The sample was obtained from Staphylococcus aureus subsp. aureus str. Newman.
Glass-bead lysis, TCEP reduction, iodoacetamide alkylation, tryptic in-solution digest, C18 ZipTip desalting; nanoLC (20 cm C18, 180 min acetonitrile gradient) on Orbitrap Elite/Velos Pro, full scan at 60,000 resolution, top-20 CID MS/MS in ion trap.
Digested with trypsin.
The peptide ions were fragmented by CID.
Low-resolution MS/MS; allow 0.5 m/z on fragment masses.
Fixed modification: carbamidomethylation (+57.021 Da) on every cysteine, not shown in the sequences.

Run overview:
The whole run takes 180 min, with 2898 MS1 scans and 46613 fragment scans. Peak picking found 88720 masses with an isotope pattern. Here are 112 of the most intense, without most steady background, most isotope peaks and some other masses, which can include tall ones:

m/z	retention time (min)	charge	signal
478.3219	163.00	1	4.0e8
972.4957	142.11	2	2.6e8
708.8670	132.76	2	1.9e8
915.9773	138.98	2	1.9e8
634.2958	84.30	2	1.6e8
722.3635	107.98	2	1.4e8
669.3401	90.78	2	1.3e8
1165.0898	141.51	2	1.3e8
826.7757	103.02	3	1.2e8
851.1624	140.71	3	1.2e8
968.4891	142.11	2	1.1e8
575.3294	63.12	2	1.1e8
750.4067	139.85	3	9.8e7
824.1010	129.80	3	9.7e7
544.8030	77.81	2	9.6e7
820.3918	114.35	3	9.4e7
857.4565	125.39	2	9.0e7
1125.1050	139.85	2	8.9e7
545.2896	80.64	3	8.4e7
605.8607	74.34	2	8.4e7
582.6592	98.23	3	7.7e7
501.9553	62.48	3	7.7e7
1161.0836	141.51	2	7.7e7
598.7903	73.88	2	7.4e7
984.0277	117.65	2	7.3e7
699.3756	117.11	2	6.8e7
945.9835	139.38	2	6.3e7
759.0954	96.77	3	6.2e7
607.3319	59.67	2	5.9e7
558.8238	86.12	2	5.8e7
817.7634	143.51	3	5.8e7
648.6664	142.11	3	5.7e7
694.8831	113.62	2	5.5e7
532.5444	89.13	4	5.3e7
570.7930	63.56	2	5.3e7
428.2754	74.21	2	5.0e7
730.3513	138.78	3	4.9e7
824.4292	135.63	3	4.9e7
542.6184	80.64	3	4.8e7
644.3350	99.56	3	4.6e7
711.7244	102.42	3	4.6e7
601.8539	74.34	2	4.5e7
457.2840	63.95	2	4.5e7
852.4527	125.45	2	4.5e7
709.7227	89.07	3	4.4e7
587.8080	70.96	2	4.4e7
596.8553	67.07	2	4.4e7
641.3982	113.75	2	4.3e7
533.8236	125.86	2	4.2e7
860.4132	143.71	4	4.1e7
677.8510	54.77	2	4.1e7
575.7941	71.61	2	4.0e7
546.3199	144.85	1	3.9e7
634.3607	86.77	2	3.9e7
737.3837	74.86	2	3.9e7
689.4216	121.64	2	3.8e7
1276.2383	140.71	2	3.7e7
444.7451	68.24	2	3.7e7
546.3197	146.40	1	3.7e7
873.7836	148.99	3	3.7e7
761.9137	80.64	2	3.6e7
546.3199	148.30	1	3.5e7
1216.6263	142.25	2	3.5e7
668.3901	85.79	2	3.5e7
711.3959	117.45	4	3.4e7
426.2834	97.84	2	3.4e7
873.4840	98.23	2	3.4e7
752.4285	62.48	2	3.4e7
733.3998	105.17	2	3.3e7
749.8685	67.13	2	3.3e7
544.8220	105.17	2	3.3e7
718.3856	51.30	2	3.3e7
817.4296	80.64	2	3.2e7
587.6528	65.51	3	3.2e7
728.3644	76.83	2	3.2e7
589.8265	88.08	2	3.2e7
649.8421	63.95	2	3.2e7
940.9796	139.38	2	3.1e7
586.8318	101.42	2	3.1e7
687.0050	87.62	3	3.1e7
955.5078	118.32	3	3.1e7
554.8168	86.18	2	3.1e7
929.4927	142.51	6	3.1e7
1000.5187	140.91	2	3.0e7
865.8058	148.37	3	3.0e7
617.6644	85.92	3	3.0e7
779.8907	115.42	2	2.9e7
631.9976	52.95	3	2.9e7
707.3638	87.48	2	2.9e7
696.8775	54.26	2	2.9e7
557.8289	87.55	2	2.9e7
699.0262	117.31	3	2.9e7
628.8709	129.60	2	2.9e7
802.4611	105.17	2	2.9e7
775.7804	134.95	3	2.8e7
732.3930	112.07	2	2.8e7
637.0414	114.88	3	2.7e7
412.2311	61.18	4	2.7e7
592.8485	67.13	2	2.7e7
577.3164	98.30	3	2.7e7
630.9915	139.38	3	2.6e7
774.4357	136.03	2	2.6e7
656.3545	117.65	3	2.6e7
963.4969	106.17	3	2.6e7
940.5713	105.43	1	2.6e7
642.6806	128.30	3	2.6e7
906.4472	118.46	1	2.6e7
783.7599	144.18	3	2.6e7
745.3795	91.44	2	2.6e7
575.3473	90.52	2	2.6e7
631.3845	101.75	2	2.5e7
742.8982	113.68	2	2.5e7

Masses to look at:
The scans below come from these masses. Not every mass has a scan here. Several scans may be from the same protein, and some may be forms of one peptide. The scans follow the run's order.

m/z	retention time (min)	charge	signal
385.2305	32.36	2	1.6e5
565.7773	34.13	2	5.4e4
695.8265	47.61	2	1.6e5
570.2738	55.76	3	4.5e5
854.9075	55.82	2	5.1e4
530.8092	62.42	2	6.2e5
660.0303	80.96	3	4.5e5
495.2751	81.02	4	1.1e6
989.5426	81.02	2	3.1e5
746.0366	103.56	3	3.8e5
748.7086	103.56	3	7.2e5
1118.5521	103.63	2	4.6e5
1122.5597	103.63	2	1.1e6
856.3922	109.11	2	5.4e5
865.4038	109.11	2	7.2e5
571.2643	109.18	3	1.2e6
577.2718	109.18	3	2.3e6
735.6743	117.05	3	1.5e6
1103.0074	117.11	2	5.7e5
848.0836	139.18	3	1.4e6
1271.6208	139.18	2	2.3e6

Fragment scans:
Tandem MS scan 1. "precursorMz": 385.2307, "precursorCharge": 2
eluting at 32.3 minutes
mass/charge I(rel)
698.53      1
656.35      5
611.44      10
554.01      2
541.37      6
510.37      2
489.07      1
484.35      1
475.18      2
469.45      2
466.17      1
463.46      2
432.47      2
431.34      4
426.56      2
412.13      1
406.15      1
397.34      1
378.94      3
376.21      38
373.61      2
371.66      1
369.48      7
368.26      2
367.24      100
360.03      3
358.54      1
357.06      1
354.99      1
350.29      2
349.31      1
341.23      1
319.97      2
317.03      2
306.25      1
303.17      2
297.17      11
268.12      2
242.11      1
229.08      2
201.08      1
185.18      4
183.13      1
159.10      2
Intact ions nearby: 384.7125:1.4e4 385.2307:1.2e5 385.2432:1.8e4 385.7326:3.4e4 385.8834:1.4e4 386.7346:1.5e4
Assignments: 376.21 parent-H2O²⁺; 297.17 y5-H2O²⁺; 611.44 y5; 159.10 b2; 510.37 y4; 268.12 y2
Peptide: ASTLEIK[Label:13C(6)15N(2)] (firm)

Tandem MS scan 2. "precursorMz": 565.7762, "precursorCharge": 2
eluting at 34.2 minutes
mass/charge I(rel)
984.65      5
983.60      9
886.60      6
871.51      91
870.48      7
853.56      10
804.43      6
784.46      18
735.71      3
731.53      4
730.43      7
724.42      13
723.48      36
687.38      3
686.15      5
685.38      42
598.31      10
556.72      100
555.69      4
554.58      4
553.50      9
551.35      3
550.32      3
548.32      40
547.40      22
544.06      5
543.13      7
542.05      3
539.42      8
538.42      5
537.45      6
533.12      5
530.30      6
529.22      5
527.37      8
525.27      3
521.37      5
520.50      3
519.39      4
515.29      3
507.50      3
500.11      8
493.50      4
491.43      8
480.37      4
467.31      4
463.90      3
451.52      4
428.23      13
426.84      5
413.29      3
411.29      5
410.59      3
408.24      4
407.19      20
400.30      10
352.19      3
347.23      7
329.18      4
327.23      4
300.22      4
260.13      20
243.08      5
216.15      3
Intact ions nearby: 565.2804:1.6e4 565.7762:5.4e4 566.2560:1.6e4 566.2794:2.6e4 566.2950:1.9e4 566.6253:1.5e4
Assignments: 556.72 parent-H2O²⁺; 871.51 y8; 685.38 y6; 260.13 b2; 784.46 y7; 428.23 b4-H2O; 598.31 y5; 853.56 y8-H2O; 527.37 y4; 347.23 b3; 243.08 b2-NH3; 300.22 y2; 329.18 b3-H2O; 515.29 b5-H2O
Peptide: MQSVSAQVDR[Label:13C(6)15N(4)] (firm)

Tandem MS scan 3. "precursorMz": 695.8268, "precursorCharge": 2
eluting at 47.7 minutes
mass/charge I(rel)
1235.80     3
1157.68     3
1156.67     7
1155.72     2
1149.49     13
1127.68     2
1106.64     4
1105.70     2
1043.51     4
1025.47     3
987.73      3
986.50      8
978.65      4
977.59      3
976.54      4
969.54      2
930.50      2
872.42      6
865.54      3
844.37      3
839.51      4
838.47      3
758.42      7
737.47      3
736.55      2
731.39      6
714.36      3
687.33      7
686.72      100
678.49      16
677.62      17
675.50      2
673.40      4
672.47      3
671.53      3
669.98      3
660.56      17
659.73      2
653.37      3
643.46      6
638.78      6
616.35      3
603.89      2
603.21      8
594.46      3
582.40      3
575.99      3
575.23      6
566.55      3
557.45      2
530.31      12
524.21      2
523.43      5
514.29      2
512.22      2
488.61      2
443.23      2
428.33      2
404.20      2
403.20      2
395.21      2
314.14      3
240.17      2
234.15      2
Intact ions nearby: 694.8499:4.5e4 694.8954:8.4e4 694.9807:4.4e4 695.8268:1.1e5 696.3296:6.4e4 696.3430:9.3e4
Assignments: 686.72 parent-H2O²⁺; 1149.49 y9; 530.31 y4; 986.50 y8; 758.42 y6; 731.39 b6-NH3; 872.42 y7; 643.46 y5; 616.35 b5-NH3; 844.37 b7-NH3; 314.14 y2; 512.22 y4-H2O; 443.23 y3; 930.50 b8-H2O; 969.54 y8-NH3
Peptide: QIYNNDISEER[Label:13C(6)15N(4)] (firm)

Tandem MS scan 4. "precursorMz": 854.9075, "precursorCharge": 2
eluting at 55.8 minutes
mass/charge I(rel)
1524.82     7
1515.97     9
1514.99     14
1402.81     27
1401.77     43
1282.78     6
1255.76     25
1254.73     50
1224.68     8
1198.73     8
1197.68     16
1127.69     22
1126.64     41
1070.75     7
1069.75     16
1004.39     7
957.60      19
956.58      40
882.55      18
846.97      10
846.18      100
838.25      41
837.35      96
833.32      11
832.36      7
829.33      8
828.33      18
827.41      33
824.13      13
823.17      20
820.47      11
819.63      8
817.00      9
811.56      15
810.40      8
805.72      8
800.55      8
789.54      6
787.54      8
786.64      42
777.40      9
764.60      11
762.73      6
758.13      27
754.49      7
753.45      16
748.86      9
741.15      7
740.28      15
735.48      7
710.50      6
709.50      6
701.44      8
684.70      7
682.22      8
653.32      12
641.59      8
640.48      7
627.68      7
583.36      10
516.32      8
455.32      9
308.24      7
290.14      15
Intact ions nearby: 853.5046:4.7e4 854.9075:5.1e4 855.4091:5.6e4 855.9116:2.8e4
Assignments: 846.18 parent-H2O²⁺; 1254.73 y12; 1401.77 y13; 786.64 y15²⁺; 1126.64 y10; 956.58 y8; 827.41 y7; 1402.81 y13 isotope; 758.13 y14²⁺; 1255.76 y12 isotope; 1127.69 y10 isotope; 957.60 y8 isotope; 882.55 b9; 828.33 y7 isotope; 1197.68 y11; 753.45 b8; 1069.75 y9; 290.14 b3-H2O; 740.28 y6; 1514.99 y14; 653.32 y5; 583.36 b6; 1515.97 y14 isotope; 455.32 b4; 1198.73 y11 isotope; 516.32 y4; 810.40 y7-NH3; 701.44 y13²⁺; 640.48 b7; 741.15 y6 isotope; 1070.75 y9 isotope; 308.24 b3; 735.48 b8-H2O; 1524.82 b15; 754.49 b8 isotope
Peptide: HGLFGAGIESSHAMER[Label:13C(6)15N(4)] (firm)

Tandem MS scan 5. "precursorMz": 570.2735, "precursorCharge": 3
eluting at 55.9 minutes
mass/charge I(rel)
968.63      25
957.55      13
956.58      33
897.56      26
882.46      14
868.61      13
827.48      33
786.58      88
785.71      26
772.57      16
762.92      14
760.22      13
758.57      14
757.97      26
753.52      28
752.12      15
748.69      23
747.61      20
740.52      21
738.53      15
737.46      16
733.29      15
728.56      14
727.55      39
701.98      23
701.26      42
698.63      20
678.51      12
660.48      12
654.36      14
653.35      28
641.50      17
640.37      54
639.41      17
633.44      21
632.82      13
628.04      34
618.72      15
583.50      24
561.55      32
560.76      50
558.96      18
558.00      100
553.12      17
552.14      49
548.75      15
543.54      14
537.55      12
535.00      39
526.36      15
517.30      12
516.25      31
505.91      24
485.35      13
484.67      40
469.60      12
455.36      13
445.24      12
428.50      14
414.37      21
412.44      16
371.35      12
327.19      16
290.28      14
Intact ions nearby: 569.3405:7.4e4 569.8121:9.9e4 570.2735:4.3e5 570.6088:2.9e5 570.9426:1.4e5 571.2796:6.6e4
The same neutral mass as scan 4, in a different charge state and at about the same time. Shared peaks include that scan's y4, y5, y6, y7, y8, y13²⁺, y14²⁺ and y15²⁺.
Assignments: 786.58 y15²⁺; 640.37 b7; 701.26 y13²⁺; 628.04 y12²⁺; 956.58 y8; 827.48 y7; 516.25 y4; 753.52 b8; 653.35 y5; 757.97 y14²⁺; 583.50 b6; 740.52 y6; 698.63 b14²⁺; 641.50 b7 isotope; 882.46 b9; 762.92 b15²⁺; 654.36 y5 isotope; 290.28 b3-H2O; 485.35 b10²⁺; 632.82 b13²⁺; 957.55 y8 isotope; 455.36 b4; 445.24 y3; 517.30 y4 isotope
Peptide: HGLFGAGIESSHAMER[Label:13C(6)15N(4)] (firm)

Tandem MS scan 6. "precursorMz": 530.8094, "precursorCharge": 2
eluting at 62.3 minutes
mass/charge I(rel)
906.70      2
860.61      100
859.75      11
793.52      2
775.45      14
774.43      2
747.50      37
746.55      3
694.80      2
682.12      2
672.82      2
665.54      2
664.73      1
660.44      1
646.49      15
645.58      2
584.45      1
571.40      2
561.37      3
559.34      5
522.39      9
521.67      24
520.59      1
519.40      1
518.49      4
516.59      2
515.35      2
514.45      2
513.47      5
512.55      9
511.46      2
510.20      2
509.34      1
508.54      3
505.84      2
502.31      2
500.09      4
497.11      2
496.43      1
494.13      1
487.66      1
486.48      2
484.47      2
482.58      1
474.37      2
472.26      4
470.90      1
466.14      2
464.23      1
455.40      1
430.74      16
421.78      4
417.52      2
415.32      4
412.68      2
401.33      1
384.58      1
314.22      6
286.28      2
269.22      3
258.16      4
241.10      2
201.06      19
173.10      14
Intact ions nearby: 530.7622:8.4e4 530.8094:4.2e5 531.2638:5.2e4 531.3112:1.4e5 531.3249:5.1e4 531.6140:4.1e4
Assignments: 860.61 y8; 747.50 y7; 521.67 parent-H2O²⁺; 201.06 b2; 430.74 y8²⁺; 646.49 y6 or b7; 775.45 b8-H2O; 173.10 a2; 314.22 b3; 559.34 y5; 472.26 y4; 561.37 a6; 906.70 b9; 286.28 a3; 484.47 b5-H2O; 502.31 b5
Peptide: TVITSSGFIK[Label:13C(6)15N(2)] (firm)

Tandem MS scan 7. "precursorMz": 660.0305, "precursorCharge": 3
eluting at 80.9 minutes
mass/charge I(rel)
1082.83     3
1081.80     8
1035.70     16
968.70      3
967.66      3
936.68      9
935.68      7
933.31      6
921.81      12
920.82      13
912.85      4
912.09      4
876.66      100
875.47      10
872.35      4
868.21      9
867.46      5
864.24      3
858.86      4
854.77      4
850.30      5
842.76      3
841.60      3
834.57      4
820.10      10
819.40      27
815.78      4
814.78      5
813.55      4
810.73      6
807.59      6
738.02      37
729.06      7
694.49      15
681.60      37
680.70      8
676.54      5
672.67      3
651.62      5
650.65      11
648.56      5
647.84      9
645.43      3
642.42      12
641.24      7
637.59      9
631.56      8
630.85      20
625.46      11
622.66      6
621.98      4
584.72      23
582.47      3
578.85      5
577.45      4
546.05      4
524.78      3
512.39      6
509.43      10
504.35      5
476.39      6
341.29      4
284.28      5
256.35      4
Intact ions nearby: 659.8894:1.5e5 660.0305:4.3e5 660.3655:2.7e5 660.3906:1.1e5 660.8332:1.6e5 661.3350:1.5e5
Assignments: 876.66 y15²⁺; 681.60 y12²⁺; 738.02 y13²⁺; 819.40 y14²⁺; 584.72 y15³⁺; 630.85 y11²⁺; 504.35 b4; 676.54 y6; 341.29 b3; 577.45 y5; 813.55 y7; 582.47 y10²⁺
Peptide: LLNYITPDK[Label:13C(6)15N(2)]VHVMYAGK[Label:13C(6)15N(2)] (firm)

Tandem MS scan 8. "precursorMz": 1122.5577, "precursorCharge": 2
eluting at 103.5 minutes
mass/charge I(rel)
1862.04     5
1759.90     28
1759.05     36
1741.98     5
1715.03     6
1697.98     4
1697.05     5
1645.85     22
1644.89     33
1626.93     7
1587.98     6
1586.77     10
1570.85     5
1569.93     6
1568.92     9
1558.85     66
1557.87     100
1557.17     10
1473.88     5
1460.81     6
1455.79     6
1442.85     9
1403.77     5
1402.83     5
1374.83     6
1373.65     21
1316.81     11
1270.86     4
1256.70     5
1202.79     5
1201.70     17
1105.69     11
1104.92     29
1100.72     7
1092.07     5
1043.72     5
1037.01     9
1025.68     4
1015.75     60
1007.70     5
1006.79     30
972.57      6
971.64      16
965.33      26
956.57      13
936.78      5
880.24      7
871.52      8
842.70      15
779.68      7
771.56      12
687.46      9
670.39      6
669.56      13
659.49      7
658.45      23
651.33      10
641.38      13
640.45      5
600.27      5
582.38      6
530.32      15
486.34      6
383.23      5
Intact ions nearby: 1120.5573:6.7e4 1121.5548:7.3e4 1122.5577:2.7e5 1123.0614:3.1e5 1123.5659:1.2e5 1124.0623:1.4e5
Assignments: 1557.87 y14; 1558.85 y14 isotope; 1015.75 y19²⁺; 1759.05 y16; 1644.89 y15; 1006.79 y19-H2O²⁺; 1759.90 y16 isotope; 965.33 y18²⁺; 658.45 y5; 1645.85 y15 isotope; 1373.65 y12; 1201.70 y10; 971.64 y8; 842.70 y7; 530.32 y4; 641.38 y5-NH3; 669.56 b7-H2O; 771.56 y6; 1316.81 y11; 1586.77 b16; 687.46 b7; 1568.92 b16-H2O; 1442.85 y13-H2O; 871.52 b9; 779.68 y14²⁺; 1100.72 y9; 1626.93 y15-H2O; 880.24 y16²⁺; 486.34 b5; 1715.03 b17; 1455.79 b15-H2O; 1460.81 y13; 582.38 b6-H2O; 972.57 y8 isotope; 1402.83 b14; 1741.98 y16-NH3; 1202.79 y10 isotope; 1403.77 b14 isotope; 936.78 y17²⁺; 640.45 y5-H2O; 383.23 y3; 1862.04 b18; 1043.72 b11; 1256.70 b13-NH3; 1473.88 b15; 1025.68 b11-H2O
Peptide: TLTGINSPSGDTEEAIQFVEK[Label:13C(6)15N(2)] (firm)

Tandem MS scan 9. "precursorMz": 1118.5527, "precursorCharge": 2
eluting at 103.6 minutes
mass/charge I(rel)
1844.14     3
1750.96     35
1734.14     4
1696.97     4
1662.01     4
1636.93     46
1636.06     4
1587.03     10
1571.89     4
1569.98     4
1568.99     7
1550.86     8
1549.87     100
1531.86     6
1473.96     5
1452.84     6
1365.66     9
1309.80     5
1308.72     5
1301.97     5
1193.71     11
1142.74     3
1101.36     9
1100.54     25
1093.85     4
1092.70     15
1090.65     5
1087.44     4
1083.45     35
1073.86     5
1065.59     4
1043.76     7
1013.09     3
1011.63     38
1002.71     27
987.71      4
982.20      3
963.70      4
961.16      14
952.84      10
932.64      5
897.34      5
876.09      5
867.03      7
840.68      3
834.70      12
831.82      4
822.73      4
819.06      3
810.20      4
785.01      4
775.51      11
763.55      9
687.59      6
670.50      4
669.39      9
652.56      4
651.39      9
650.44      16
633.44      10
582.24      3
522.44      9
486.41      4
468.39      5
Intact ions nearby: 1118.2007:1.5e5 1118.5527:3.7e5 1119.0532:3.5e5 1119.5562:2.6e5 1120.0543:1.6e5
Against scan 8, this peptide measures about 8.01 Da lighter. Recurring here: that scan's b5, b7, b11 and b16. Moved by the same mass: scan 8's y4 to 522.44, y5 to 650.44, y6 to 763.55, y7 to 834.70, y8 to 963.70.
Assignments: 1549.87 y14; 1636.93 y15; 1011.63 y19²⁺; 1750.96 y16; 1002.71 y19-H2O²⁺; 650.44 y5; 1092.70 y9; 961.16 y18²⁺; 834.70 y7; 1193.71 y10; 775.51 y14²⁺; 633.44 y5-NH3; 1587.03 b16; 522.44 y4; 1365.66 y12; 669.39 b7-H2O; 651.39 y5 isotope; 763.55 y6; 1550.86 y14 isotope; 867.03 y16-H2O²⁺; 1043.76 b11; 1568.99 b16-H2O; 1531.86 y14-H2O; 687.59 b7; 1452.84 y13; 468.39 b5-H2O; 1308.72 y11; 1309.80 y11 isotope; 876.09 y16²⁺; 932.64 y17²⁺; 963.70 y8; 1696.97 b17-H2O; 1093.85 y9 isotope; 486.41 b5; 819.06 y15²⁺; 1844.14 b18-H2O
Peptide: TLTGINSPSGDTEEAIQFVEK (firm)

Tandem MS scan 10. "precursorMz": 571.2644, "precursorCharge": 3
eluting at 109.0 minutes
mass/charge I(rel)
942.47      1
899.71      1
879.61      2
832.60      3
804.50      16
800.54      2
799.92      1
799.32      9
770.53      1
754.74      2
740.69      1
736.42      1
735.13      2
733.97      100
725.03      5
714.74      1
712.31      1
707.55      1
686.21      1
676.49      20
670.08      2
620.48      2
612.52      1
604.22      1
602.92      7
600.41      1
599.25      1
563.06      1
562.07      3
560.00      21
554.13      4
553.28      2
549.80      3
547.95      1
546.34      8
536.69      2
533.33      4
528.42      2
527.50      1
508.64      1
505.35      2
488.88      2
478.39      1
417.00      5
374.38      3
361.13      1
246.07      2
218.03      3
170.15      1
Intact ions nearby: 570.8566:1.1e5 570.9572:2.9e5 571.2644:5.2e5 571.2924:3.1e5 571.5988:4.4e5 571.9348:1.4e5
Assignments: 733.97 y12²⁺; 676.49 y11²⁺; 799.32 y13²⁺; 546.34 y9²⁺; 602.92 y10²⁺; 725.03 y12-H2O²⁺; 832.60 b7-NH3; 374.38 y3; 246.07 b2; 488.88 y8²⁺
Peptide: NMDFLDIDKDMAQR (firm)

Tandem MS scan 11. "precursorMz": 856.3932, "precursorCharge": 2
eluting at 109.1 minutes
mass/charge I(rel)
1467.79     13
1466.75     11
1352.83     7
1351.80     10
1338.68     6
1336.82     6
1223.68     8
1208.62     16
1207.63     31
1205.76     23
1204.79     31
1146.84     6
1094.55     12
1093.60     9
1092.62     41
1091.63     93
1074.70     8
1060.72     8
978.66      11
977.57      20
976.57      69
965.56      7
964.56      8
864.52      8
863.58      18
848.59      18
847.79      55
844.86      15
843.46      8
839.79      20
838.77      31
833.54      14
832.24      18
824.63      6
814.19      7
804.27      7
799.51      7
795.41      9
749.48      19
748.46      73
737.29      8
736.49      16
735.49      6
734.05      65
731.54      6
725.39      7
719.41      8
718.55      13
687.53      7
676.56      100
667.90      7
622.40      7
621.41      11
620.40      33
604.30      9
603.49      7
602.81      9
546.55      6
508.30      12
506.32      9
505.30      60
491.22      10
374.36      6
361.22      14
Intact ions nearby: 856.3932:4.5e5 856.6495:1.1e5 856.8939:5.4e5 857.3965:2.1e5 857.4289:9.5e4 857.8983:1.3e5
Same neutral mass as scan 10, in a different charge state and at about the same time. The peaks in common include scan 10's y3, y9²⁺, y10²⁺, y11²⁺, y12²⁺ and y13²⁺.
Assignments: 676.56 y11²⁺; 1091.63 y9; 748.46 y6; 976.57 y8; 734.05 y12²⁺; 505.30 y4; 847.79 parent-H2O²⁺; 620.40 y5; 1204.79 y10; 1207.63 b10; 1205.76 y10 isotope; 977.57 y8 isotope; 749.48 y6 isotope; 863.58 y7; 1208.62 b10 isotope; 736.49 b6; 361.22 b3; 1467.79 y12 isotope; 508.30 b4; 621.41 b5; 1466.75 y12; 491.22 b4-NH3; 1351.80 y11; 602.81 y10²⁺; 604.30 b5-NH3; 506.32 y4 isotope; 964.56 b8; 864.52 y7 isotope; 799.51 y13²⁺; 1352.83 y11 isotope; 1338.68 b11; 374.36 y3; 546.55 y9²⁺; 731.54 y6-NH3
Peptide: NMDFLDIDKDMAQR (firm)

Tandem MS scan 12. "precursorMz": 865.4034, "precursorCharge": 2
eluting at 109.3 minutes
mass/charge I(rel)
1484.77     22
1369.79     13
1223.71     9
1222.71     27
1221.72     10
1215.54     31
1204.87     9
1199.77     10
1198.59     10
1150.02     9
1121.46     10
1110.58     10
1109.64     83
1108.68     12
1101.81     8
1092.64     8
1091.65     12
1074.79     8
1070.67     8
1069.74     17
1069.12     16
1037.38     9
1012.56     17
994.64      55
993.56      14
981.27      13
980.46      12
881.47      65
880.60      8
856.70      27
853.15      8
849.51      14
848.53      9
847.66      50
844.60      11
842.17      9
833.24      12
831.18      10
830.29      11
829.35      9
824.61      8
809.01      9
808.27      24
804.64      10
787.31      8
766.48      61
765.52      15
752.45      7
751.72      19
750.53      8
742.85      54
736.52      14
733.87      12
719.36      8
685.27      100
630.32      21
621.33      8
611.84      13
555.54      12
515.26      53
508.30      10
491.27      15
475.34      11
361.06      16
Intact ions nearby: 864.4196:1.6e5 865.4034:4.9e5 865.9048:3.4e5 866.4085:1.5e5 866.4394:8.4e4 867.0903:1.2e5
Relative to scan 11, the neutral mass is about 18.02 Da heavier. Shared peaks include scan 11's b3, b4, b5 and b6. Moved by the same mass, divided by the ion's charge: scan 11's y6 to 766.48, y7 to 881.47, y8 to 994.64, y9 to 1109.64, y9²⁺ to 555.54.
Assignments: 685.27 y11²⁺; 1109.64 y9; 881.47 y7; 766.48 y6; 994.64 y8; 742.85 y12²⁺; 515.26 y4; 1215.54 b10; 856.70 parent-H2O²⁺; 1222.71 y10; 1484.77 y12; 630.32 y5; 361.06 b3; 491.27 b4-NH3; 736.52 b6; 849.51 b7; 611.84 y10²⁺; 1369.79 y11; 1091.65 y9-H2O; 555.54 y9²⁺; 1110.58 y9 isotope; 508.30 b4; 1198.59 b10-NH3; 1223.71 y10 isotope; 719.36 b6-NH3; 621.33 b5
Peptide: NMDFLDIDK[Label:13C(6)15N(2)]DMAQR[Label:13C(6)15N(4)] (firm)

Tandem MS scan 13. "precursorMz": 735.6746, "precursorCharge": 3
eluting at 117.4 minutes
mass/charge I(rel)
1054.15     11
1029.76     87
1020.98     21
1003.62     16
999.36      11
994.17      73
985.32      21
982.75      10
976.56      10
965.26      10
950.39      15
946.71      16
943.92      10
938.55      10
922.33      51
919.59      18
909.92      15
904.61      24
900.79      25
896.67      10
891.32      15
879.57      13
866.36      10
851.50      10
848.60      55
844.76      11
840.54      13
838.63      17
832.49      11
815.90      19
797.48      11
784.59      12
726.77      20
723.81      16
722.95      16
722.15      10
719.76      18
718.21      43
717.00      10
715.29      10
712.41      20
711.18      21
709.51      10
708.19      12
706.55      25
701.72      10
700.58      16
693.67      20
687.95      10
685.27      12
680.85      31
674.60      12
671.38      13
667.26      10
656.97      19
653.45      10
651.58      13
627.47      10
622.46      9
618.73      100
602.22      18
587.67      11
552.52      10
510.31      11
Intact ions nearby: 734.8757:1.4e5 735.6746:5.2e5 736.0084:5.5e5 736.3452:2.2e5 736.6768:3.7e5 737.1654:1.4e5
Assignments: 1029.76 b17²⁺; 994.17 b16²⁺; 848.60 b13²⁺; 922.33 b14²⁺; 904.61 y8; 1003.62 y9; 510.31 y5; 667.26 b5
Peptide: R[Label:13C(6)15N(4)]LEEEGYEWVK[Label:13C(6)15N(2)]EEFGSAE (firm)

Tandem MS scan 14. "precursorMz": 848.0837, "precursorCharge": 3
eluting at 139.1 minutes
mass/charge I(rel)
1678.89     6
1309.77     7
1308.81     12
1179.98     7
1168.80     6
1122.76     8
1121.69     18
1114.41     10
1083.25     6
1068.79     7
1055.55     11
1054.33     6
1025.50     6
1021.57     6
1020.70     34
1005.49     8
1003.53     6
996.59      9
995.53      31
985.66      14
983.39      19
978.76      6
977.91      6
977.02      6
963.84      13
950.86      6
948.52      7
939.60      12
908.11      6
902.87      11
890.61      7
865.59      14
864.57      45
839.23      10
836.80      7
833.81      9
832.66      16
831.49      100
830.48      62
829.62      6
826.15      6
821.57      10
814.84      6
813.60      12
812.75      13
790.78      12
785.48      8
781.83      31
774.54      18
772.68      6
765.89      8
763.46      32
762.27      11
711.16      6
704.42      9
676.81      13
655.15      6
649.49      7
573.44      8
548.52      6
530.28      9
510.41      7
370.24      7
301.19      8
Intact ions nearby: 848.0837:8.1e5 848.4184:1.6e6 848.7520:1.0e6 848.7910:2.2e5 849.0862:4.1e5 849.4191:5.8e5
Assignments: 864.57 y7; 1020.70 y9; 763.46 y6; 995.53 b9; 781.83 b15-H2O²⁺; 983.39 b19²⁺; 774.54 y14²⁺; 1121.69 y10; 985.66 y17²⁺; 865.59 y7 isotope; 963.84 y8; 1308.81 b12; 790.78 b15²⁺; 762.27 b14²⁺; 1114.41 b21²⁺; 996.59 b9 isotope; 704.42 b7; 1122.76 y10 isotope; 573.44 b6; 1068.79 y19-H2O²⁺; 890.61 b17²⁺; 649.49 y5; 1309.77 b12 isotope; 1003.53 y9-NH3; 978.76 b9-NH3; 655.15 b12²⁺; 1678.89 b16; 1021.57 y9 isotope
Peptide: AGLFLAMQYPSEITGVTNADFMR[Label:13C(6)15N(4)] (firm)

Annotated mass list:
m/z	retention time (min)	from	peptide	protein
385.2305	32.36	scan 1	ASTLEIK[Label:13C(6)15N(2)]	sufC
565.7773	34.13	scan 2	MQSVSAQVDR[Label:13C(6)15N(4)]	SAV1406
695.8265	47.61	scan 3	QIYNNDISEER[Label:13C(6)15N(4)]	Uncharacterized protein (A0A0H3KFQ4)
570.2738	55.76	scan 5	HGLFGAGIESSHAMER[Label:13C(6)15N(4)]	Uncharacterized protein (A0A0H3K8J2)
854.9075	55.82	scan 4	HGLFGAGIESSHAMER[Label:13C(6)15N(4)]	Uncharacterized protein (A0A0H3K8J2)
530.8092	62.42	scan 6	TVITSSGFIK[Label:13C(6)15N(2)]	Uncharacterized protein (A0A0H3K8J2)
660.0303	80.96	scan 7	LLNYITPDK[Label:13C(6)15N(2)]VHVMYAGK[Label:13C(6)15N(2)]	sufC
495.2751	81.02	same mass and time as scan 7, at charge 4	LLNYITPDK[Label:13C(6)15N(2)]VHVMYAGK[Label:13C(6)15N(2)]	sufC
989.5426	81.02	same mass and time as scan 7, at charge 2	LLNYITPDK[Label:13C(6)15N(2)]VHVMYAGK[Label:13C(6)15N(2)]	sufC
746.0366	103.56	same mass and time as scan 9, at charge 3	TLTGINSPSGDTEEAIQFVEK	Uncharacterized protein (A0A0H3K8J2)
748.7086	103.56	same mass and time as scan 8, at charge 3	TLTGINSPSGDTEEAIQFVEK[Label:13C(6)15N(2)]	Uncharacterized protein (A0A0H3K8J2)
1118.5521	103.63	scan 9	TLTGINSPSGDTEEAIQFVEK	Uncharacterized protein (A0A0H3K8J2)
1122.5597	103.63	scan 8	TLTGINSPSGDTEEAIQFVEK[Label:13C(6)15N(2)]	Uncharacterized protein (A0A0H3K8J2)
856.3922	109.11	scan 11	NMDFLDIDKDMAQR	sufC
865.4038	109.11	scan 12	NMDFLDIDK[Label:13C(6)15N(2)]DMAQR[Label:13C(6)15N(4)]	sufC
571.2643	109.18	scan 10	NMDFLDIDKDMAQR	sufC
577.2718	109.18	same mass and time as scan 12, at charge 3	NMDFLDIDK[Label:13C(6)15N(2)]DMAQR[Label:13C(6)15N(4)]	sufC
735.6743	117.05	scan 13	R[Label:13C(6)15N(4)]LEEEGYEWVK[Label:13C(6)15N(2)]EEFGSAE	sufC
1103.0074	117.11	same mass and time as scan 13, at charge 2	R[Label:13C(6)15N(4)]LEEEGYEWVK[Label:13C(6)15N(2)]EEFGSAE	sufC
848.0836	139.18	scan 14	AGLFLAMQYPSEITGVTNADFMR[Label:13C(6)15N(4)]	sufC
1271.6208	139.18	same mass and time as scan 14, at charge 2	AGLFLAMQYPSEITGVTNADFMR[Label:13C(6)15N(4)]	sufC

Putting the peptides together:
- Scans 1, 7, 10, 11, 12, 13 and 14: 5 peptides of FeS assembly ATPase SufC (sufC, A0A0H3K7Q2). These scans cover residues 2-8, 81-103, 128-141, 208-224 and 236-253 of its 253 residues.
- Scans 4, 5, 6, 8 and 9: 3 peptides of Uncharacterized protein (NWMN_1278, A0A0H3K8J2). These scans cover residues 10-30, 168-177 and 306-321 of its 343 residues.